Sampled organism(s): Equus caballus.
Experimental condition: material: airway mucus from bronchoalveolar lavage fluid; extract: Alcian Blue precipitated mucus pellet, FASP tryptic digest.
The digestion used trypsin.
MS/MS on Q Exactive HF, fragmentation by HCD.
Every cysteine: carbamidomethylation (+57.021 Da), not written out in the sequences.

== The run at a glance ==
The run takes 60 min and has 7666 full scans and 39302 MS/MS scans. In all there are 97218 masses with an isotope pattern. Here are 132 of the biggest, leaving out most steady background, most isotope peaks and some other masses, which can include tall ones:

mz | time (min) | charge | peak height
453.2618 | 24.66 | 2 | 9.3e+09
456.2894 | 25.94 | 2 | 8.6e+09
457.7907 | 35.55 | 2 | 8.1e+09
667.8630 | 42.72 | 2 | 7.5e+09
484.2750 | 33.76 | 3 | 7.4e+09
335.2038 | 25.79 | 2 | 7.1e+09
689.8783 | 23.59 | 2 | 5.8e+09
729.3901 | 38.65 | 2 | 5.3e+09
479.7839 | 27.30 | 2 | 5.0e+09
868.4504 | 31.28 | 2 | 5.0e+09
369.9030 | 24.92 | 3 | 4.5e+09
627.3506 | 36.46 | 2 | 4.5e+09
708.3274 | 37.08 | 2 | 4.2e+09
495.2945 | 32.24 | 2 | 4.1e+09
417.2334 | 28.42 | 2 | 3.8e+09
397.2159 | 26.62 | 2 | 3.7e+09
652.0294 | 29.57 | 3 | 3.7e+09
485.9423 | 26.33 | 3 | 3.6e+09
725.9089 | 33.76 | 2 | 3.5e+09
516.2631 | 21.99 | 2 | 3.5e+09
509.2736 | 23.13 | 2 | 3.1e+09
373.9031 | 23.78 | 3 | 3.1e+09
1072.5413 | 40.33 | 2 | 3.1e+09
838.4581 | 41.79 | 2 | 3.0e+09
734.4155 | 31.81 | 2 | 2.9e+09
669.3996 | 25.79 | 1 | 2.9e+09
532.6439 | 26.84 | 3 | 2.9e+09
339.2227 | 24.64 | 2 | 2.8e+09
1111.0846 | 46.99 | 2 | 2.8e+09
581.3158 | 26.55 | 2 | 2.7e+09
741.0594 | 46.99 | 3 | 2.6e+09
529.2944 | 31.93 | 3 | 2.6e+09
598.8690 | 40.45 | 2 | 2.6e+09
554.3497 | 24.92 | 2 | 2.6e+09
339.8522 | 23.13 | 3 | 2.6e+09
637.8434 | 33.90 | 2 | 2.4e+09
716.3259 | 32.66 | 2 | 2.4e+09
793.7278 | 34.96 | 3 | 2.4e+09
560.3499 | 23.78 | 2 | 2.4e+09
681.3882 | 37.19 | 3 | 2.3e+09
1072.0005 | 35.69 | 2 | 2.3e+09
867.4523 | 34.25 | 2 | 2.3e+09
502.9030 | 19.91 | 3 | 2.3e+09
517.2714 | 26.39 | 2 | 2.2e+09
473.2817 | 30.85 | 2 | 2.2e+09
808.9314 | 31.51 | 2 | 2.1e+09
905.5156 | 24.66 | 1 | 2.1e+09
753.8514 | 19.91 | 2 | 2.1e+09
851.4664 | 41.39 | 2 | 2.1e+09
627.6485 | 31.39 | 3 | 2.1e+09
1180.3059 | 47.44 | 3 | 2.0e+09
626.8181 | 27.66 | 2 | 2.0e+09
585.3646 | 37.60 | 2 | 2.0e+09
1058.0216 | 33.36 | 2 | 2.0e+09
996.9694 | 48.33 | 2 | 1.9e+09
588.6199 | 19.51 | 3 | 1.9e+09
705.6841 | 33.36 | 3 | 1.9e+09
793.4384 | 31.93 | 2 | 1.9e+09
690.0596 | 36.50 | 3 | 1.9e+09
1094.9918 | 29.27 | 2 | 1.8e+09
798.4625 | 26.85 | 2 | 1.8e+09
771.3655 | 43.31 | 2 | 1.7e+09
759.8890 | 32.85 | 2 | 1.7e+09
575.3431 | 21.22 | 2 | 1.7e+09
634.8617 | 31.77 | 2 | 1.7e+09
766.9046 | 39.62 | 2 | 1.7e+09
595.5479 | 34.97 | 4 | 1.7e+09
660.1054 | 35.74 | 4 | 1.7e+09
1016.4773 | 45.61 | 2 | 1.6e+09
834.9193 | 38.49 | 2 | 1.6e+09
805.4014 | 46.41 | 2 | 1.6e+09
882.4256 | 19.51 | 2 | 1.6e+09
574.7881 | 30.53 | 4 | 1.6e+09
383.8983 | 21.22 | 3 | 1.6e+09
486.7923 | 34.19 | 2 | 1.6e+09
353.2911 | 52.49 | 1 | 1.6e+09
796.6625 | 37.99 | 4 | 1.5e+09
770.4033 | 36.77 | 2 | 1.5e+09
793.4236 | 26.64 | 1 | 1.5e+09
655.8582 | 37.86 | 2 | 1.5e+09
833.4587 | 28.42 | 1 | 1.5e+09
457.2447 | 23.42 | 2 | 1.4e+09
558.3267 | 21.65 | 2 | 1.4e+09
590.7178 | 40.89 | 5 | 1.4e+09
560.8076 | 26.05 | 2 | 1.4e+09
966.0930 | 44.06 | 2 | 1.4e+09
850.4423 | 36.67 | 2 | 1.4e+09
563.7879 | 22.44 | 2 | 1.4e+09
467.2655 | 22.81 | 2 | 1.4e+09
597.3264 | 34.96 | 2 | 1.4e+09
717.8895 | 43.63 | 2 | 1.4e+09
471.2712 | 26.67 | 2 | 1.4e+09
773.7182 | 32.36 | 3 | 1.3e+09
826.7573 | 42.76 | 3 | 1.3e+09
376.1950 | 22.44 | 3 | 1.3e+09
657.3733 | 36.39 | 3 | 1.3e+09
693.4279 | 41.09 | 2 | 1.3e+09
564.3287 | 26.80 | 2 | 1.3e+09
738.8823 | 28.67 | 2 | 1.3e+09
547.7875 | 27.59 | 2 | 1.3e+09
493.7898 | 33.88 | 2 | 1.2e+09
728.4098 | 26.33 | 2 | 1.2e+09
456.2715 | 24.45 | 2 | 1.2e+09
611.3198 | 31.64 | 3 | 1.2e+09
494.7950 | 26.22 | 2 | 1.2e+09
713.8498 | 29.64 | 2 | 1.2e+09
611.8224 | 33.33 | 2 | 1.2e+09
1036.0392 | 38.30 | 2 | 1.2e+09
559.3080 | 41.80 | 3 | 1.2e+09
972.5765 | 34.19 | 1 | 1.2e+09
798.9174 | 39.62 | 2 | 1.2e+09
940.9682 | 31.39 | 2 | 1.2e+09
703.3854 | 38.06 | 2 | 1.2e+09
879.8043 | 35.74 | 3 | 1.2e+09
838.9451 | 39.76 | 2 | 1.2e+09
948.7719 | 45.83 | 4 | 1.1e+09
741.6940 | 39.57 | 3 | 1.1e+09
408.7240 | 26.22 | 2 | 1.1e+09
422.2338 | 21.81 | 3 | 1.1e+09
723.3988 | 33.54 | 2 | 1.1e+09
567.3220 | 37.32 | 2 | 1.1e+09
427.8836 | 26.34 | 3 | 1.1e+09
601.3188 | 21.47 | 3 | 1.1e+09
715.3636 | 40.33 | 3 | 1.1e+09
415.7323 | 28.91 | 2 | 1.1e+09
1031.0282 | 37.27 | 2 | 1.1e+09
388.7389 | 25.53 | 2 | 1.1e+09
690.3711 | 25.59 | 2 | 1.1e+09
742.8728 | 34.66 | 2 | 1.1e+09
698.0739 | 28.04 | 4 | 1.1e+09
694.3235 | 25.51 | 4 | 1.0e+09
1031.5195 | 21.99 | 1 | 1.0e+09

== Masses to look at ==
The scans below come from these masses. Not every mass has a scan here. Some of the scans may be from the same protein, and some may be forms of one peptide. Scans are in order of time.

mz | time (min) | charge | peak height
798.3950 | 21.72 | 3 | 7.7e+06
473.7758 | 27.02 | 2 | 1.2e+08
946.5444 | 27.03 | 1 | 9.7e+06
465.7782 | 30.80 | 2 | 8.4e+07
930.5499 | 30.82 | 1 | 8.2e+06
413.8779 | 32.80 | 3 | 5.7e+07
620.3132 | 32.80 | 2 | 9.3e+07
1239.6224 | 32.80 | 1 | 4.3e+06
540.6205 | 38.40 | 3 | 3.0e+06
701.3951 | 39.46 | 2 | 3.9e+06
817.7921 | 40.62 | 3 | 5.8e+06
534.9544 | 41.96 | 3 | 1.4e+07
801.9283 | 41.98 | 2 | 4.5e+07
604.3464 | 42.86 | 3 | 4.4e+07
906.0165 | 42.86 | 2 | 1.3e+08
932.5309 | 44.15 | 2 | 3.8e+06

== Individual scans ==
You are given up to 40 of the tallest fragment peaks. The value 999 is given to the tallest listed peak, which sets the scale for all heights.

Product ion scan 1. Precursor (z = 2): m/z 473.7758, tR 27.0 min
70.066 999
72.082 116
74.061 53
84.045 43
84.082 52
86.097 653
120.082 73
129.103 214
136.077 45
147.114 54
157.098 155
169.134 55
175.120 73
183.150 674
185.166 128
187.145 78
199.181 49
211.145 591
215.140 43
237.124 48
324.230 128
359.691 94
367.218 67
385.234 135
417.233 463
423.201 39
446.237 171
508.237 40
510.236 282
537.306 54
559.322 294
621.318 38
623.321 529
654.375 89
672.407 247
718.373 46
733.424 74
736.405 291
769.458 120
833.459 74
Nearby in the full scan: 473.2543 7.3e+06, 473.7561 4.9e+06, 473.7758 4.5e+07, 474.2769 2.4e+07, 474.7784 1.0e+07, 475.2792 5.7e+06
Best hit: LPLLSTM(+15.99)R, probability 99%
Protein: Lipid-binding serum glycoprotein N-terminal domain-containing protein (LOC106782421, A0A9L0TF36)
Peak annotations:
70.066,imm P
74.061,imm T
86.097,imm L/I
175.120,y1+
183.150,a2+
211.145,b2+
324.230,b3+
385.234,y7-CH4SO++
417.233,y7++
423.201,y3+
446.237,y4-CH4SO+
510.236,y4+
559.322,y5-CH4SO+
623.321,y5+
672.407,y6-CH4SO+
736.405,y6+
769.458,y7-CH4SO+
833.459,y7+

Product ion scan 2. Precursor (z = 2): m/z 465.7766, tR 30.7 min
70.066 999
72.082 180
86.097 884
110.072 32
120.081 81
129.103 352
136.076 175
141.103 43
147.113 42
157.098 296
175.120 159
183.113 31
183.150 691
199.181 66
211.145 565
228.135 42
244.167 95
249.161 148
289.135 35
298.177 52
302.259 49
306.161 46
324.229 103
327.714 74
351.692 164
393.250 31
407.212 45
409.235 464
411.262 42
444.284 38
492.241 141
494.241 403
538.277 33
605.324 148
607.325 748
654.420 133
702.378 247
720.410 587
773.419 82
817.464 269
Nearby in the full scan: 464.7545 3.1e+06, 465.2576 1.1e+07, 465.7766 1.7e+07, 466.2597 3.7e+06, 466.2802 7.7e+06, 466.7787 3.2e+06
Compared with scan 1, the neutral mass is about 16.00 Da lighter. The peaks in common include scan 1's b2+, b3+ and y1+. Shifted by that mass: that scan's y3+ to 407.212, y4+ to 494.241, y5+ to 607.325, y6+ to 720.410, y7+ to 817.464.
Best hit: LPLLSTMR, probability 99%
Protein: Lipid-binding serum glycoprotein N-terminal domain-containing protein (LOC106782421, A0A9L0TF36)
Peak annotations:
70.066,imm P
86.097,imm L/I
175.120,y1+
183.150,a2+
211.145,b2+
289.135,y2-NH3+
306.161,y2+
324.229,b3+
407.212,y3+
409.235,y7++
411.262,internal PLLS
494.241,y4+
607.325,y5+
720.410,y6+
817.464,y7+

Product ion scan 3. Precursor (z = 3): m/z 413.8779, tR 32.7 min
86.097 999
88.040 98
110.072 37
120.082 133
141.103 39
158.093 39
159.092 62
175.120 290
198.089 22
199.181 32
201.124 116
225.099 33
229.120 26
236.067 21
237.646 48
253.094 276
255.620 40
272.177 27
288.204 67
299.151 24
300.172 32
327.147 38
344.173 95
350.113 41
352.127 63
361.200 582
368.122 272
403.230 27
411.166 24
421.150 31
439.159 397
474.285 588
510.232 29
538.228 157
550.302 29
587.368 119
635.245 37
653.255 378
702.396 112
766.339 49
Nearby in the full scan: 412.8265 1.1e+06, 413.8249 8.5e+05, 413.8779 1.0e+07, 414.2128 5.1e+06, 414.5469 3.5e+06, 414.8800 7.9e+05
Best hit: DHDAVDILWR, probability 99%
Protein: Lipid-binding serum glycoprotein N-terminal domain-containing protein (LOC106782421, A0A9L0TF36)
Peak annotations:
86.097,imm L/I
88.040,a1+
110.072,imm H
158.093,y1-NH3+
159.092,imm W
175.120,y1+
201.124,internal DI-CO
225.099,a2+
229.120,internal DI
237.646,y3++
253.094,b2+
272.177,internal LW-CO
300.172,internal LW
344.173,y2-NH3+
350.113,b3-H2O+
361.200,y2+
368.122,b3+
411.166,a4+
421.150,b4-H2O+
439.159,b4+
474.285,y3+
510.232,a5+
538.228,b5+
587.368,y4+
635.245,b6-H2O+
653.255,b6+
702.396,y5+
766.339,b7+

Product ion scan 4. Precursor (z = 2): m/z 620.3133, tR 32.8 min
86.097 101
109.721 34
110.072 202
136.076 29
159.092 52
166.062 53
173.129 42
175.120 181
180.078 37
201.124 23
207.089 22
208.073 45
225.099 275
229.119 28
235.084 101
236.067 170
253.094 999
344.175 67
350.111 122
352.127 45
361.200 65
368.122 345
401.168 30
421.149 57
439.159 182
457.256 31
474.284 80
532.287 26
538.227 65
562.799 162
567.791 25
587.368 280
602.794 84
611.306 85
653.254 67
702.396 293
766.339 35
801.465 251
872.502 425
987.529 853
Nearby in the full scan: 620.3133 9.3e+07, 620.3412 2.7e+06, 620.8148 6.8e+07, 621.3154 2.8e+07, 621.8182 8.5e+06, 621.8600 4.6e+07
Same neutral mass as scan 3, in a different charge state and at about the same time. Shared peaks include that scan's b5+, b6+, b7+, y1+, y2+, y3+, y4+ and y5+.
Best hit: DHDAVDILWR, probability 99%
Protein: Lipid-binding serum glycoprotein N-terminal domain-containing protein (LOC106782421, A0A9L0TF36)
Peak annotations:
86.097,imm L/I
110.072,imm H
159.092,imm W
175.120,y1+
201.124,internal DI-CO
225.099,a2+
229.119,internal DI
235.084,b2-H2O+
253.094,b2+
344.175,y2-NH3+
350.111,b3-H2O+
361.200,y2+
368.122,b3+
401.168,internal DAVD
421.149,b4-H2O+
439.159,b4+
457.256,y3-NH3+
474.284,y3+
538.227,b5+
562.799,y9++
587.368,y4+
611.306,precursor-H2O++
653.254,b6+
702.396,y5+
766.339,b7+
801.465,y6+
872.502,y7+
987.529,y8+

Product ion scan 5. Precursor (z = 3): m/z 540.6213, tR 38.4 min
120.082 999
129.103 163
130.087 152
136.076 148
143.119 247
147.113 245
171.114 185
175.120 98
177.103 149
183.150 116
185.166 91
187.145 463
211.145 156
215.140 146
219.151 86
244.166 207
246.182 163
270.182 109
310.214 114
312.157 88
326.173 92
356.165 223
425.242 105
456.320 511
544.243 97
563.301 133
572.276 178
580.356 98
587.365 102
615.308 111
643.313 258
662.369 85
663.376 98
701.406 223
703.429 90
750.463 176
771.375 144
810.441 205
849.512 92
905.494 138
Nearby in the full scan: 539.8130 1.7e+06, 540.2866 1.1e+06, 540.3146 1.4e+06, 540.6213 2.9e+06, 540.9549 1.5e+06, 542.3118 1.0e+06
Best hit: VPLDM(+15.99)AAGFNMPLVK via the M+1 peak, probability 98%
Protein: Lipid-binding serum glycoprotein N-terminal domain-containing protein (LOC106782421, A0A9L0TF36)
Peak annotations:
120.082,imm F
129.103,y1-H2O+
130.087,y1-NH3+
147.113,y1+
183.150,internal PL-CO
211.145,internal PL
246.182,y2+
310.214,b3+
326.173,internal PLD
425.242,b4+
456.320,y4+
544.243,internal PLDM(+15.99)A
572.276,b5+
587.365,y5+
643.313,b6+
701.406,y6+
771.375,b8+
905.494,y8+

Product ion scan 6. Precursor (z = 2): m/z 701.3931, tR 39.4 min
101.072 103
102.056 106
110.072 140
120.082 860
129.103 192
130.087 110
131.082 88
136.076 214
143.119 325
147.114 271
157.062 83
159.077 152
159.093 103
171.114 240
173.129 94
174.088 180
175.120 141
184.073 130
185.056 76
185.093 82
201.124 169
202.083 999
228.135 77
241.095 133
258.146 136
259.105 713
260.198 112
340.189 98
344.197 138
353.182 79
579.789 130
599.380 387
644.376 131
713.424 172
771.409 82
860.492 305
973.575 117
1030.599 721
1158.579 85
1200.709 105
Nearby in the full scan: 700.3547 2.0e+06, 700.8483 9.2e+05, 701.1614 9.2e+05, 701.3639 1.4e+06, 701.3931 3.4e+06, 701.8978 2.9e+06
Best hit: NSGIGLFNPELLK, probability 99%
Protein: a variant or close relative of Lipid-binding serum glycoprotein N-terminal domain-containing protein (LOC106782421, A0A9L0TF36)
Peak annotations:
102.056,imm E
120.082,imm F
129.103,y1-H2O+
130.087,y1-NH3+
143.119,internal GI-CO
147.114,y1+
171.114,internal GI
174.088,a2+
184.073,b2-H2O+
185.056,b2-NH3+
202.083,b2+
228.135,internal GIG
241.095,b3-H2O+
258.146,internal SGI
259.105,b3+
260.198,y2+
340.189,internal PEL
599.380,y5+
644.376,y12++
713.424,y6+
860.492,y7+
973.575,y8+
1030.599,y9+
1200.709,y11+

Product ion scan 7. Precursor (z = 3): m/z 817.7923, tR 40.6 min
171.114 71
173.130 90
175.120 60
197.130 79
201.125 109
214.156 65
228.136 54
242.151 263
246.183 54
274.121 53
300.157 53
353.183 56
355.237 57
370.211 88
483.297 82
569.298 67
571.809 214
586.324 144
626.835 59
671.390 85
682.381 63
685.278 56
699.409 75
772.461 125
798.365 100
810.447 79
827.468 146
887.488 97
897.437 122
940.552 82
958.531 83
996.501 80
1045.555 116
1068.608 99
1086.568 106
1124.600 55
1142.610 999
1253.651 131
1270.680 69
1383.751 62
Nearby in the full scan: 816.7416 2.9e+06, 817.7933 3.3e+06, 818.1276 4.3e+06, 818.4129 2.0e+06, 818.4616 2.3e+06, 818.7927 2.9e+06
Best hit: VTSANILQLQIQPSADGQELVVK, probability 99%
Protein: Lipid-binding serum glycoprotein N-terminal domain-containing protein (LOC106782421, A0A9L0TF36)
Peak annotations:
173.130,y3++
201.125,b2+
214.156,internal LQ-CO
228.136,internal NI
242.151,internal LQ
246.183,y2+
355.237,internal ILQ
370.211,internal QLQ
483.297,internal LQLQ
569.298,b6-NH3+
571.809,y11++
586.324,b6+
626.835,y12-H2O++
682.381,b7-NH3+
699.409,b7+
772.461,y7+
810.447,b8-NH3+
827.468,b8+
887.488,y8+
940.552,b9+
958.531,y9+
1045.555,y10+
1068.608,b10+
1124.600,y11-H2O+
1142.610,y11+
1253.651,y12-NH3+
1270.680,y12+
1383.751,y13+

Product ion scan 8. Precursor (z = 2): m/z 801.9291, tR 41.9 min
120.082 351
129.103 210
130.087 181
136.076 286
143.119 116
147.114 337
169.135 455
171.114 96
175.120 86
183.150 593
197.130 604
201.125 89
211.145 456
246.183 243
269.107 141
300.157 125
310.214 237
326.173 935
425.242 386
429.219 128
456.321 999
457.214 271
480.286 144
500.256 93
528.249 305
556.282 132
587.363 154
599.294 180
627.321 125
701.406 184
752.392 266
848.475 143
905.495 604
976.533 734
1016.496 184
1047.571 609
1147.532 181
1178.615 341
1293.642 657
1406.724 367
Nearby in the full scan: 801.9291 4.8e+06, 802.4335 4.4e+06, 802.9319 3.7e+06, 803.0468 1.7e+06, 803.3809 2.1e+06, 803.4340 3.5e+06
Best hit: VPLDMAAGFNMPLVK, probability 99%
Protein: Lipid-binding serum glycoprotein N-terminal domain-containing protein (LOC106782421, A0A9L0TF36)
Peak annotations:
120.082,imm F
129.103,y1-H2O+
130.087,y1-NH3+
147.114,y1+
169.135,a2+
183.150,internal PL-CO
197.130,b2+
211.145,internal PL
246.183,y2+
310.214,b3+
326.173,internal PLD
425.242,b4+
456.321,y4+
457.214,internal PLDM
528.249,internal PLDMA
556.282,b5+
587.363,y5+
627.321,b6+
701.406,y6+
752.392,y14++
848.475,y7+
905.495,y8+
976.533,y9+
1016.496,b10+
1047.571,y10+
1147.532,b11+
1178.615,y11+
1293.642,y12+
1406.724,y13+

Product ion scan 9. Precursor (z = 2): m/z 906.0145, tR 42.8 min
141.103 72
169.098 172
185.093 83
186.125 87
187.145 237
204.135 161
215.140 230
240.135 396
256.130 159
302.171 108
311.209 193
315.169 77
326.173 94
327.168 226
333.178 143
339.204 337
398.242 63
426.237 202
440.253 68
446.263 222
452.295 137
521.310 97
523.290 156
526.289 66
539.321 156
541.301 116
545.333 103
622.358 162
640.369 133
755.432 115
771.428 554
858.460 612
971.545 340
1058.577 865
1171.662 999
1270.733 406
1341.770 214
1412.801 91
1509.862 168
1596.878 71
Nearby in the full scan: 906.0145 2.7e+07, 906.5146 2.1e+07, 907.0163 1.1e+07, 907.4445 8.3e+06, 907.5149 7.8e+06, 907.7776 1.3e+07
Best hit: TLSPAAVLSLSPEVIEGK, probability 99%
Protein: Lipid-binding serum glycoprotein N-terminal domain-containing protein (LOC106782421, A0A9L0TF36)
Peak annotations:
141.103,internal PA-CO
169.098,internal PA
185.093,internal SP
186.125,y2-H2O+
187.145,a2+
204.135,y2+
215.140,b2+
240.135,internal PAA
256.130,internal SPA
302.171,b3+
315.169,y3-H2O+
326.173,internal PEV
327.168,internal SPAA
333.178,y3+
339.204,internal PAAV
446.263,y4+
523.290,b6-H2O+
539.321,internal PAAVLS
541.301,b6+
545.333,y5+
622.358,b7-H2O+
640.369,b7+
755.432,y15++
771.428,y7+
858.460,y8+
971.545,y9+
1058.577,y10+
1171.662,y11+
1270.733,y12+
1341.770,y13+
1412.801,y14+
1509.862,y15+
1596.878,y16+

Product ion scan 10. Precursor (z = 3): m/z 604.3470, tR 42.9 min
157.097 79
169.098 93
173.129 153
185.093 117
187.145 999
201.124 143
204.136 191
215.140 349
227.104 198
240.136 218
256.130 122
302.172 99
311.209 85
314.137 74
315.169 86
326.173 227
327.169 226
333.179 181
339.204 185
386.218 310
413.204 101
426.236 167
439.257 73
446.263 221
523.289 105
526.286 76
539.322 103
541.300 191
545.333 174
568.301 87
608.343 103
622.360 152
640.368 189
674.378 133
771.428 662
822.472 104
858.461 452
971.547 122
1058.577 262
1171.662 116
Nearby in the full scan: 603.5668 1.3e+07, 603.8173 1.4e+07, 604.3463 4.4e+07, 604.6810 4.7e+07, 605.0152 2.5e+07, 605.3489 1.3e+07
Same neutral mass as scan 9, in a different charge state and at about the same time. Recurring here: scan 9's y3+, y4+, y5+, y7+, y8+, y9+, y10+ and y11+.
Best hit: TLSPAAVLSLSPEVIEGK, probability 99%
Protein: Lipid-binding serum glycoprotein N-terminal domain-containing protein (LOC106782421, A0A9L0TF36)
Peak annotations:
157.097,internal SP-CO
169.098,internal PA
173.129,internal LS-CO
185.093,internal SP
187.145,a2+
201.124,internal LS
204.136,y2+
215.140,b2+
227.104,internal PE
240.136,internal PAA
256.130,internal SPA
302.172,b3+
314.137,internal SPE
315.169,y3-H2O+
326.173,internal PEV
327.169,internal SPAA
333.179,y3+
339.204,internal PAAV
386.218,y7++
413.204,internal SPEV
439.257,internal PEVI
446.263,y4+
523.289,b6-H2O+
539.322,internal PAAVLS
541.300,b6+
545.333,y5+
568.301,internal PEVIE
622.360,b7-H2O+
640.368,b7+
674.378,y6+
771.428,y7+
822.472,b9-H2O+
858.461,y8+
971.547,y9+
1058.577,y10+
1171.662,y11+

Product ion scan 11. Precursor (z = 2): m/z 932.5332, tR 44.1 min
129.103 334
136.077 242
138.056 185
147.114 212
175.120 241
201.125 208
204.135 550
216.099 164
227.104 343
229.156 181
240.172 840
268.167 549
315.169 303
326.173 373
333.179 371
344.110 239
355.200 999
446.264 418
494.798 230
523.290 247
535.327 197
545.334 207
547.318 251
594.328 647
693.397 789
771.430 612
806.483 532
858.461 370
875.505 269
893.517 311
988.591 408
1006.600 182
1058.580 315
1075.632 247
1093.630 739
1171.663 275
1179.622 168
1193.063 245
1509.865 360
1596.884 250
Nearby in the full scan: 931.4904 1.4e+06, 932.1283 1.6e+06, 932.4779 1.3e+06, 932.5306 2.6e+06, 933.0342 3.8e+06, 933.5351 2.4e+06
Against scan 10, the neutral mass is about 53.03 Da heavier. Shared peaks include that scan's y2+, y3+, y4+, y5+, y7+, y8+, y10+ and y11+. Shifted by that mass: that scan's b2+ to 268.167 (b3+ here), b3+ to 355.200 (b4+ here), b6+ to 594.328 (b7+ here), b7+ to 693.397 (b8+ here).
Best hit: AT(-18.01)LSPAAVLSLSPEVIEGK, probability 80% or ATLS(-18.01)PAAVLSLSPEVIEGK, probability 5%
Protein: Lipid-binding serum glycoprotein N-terminal domain-containing protein (LOC106782421, A0A9L0TF36)
Peak annotations (best match):
129.103,y1-H2O+
147.114,y1+
201.125,internal LS
204.135,y2+
227.104,internal PE
240.172,a3+
268.167,b3+
315.169,y3-H2O+
326.173,internal PEV
333.179,y3+
355.200,b4+
446.264,y4+
523.290,b6+
545.334,y5+
594.328,b7+
693.397,b8+
771.430,y7+
806.483,b9+
858.461,y8+
875.505,b10-H2O+
893.517,b10+
988.591,b11-H2O+
1006.600,b11+
1058.580,y10+
1093.630,b12+
1171.663,y11+
1509.865,y15+
1596.884,y16+

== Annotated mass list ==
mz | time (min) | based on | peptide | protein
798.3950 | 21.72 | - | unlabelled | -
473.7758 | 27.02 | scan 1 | LPLLSTM(+15.99)R | Lipid-binding serum glycoprotein N-terminal domain-containing protein (A0A9L0TF36)
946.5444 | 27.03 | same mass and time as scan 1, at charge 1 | LPLLSTM(+15.99)R | Lipid-binding serum glycoprotein N-terminal domain-containing protein (A0A9L0TF36)
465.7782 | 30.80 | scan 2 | LPLLSTMR | Lipid-binding serum glycoprotein N-terminal domain-containing protein (A0A9L0TF36)
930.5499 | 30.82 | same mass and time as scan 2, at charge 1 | LPLLSTMR | Lipid-binding serum glycoprotein N-terminal domain-containing protein (A0A9L0TF36)
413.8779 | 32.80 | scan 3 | DHDAVDILWR | Lipid-binding serum glycoprotein N-terminal domain-containing protein (A0A9L0TF36)
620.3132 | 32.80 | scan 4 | DHDAVDILWR | Lipid-binding serum glycoprotein N-terminal domain-containing protein (A0A9L0TF36)
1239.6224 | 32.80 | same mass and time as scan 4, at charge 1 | DHDAVDILWR | Lipid-binding serum glycoprotein N-terminal domain-containing protein (A0A9L0TF36)
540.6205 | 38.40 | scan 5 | VPLDM(+15.99)AAGFNMPLVK via the M+1 peak | Lipid-binding serum glycoprotein N-terminal domain-containing protein (A0A9L0TF36)
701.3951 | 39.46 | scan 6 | NSGIGLFNPELLK | a variant or close relative of Lipid-binding serum glycoprotein N-terminal domain-containing protein (A0A9L0TF36)
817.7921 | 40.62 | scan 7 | VTSANILQLQIQPSADGQELVVK | Lipid-binding serum glycoprotein N-terminal domain-containing protein (A0A9L0TF36)
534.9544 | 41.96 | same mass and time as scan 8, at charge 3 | VPLDMAAGFNMPLVK | Lipid-binding serum glycoprotein N-terminal domain-containing protein (A0A9L0TF36)
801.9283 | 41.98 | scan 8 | VPLDMAAGFNMPLVK | Lipid-binding serum glycoprotein N-terminal domain-containing protein (A0A9L0TF36)
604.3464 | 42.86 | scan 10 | TLSPAAVLSLSPEVIEGK | Lipid-binding serum glycoprotein N-terminal domain-containing protein (A0A9L0TF36)
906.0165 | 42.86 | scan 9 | TLSPAAVLSLSPEVIEGK | Lipid-binding serum glycoprotein N-terminal domain-containing protein (A0A9L0TF36)
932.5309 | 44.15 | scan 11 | AT(-18.01)LSPAAVLSLSPEVIEGK (site uncertain) | Lipid-binding serum glycoprotein N-terminal domain-containing protein (A0A9L0TF36)

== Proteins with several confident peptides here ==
- Scans 1, 2, 3, 4, 5, 6, 7, 8, 9, 10 and 11: 7 peptides of Lipid-binding serum glycoprotein N-terminal domain-containing protein (LOC106782421, A0A9L0TF36) or of its close relatives.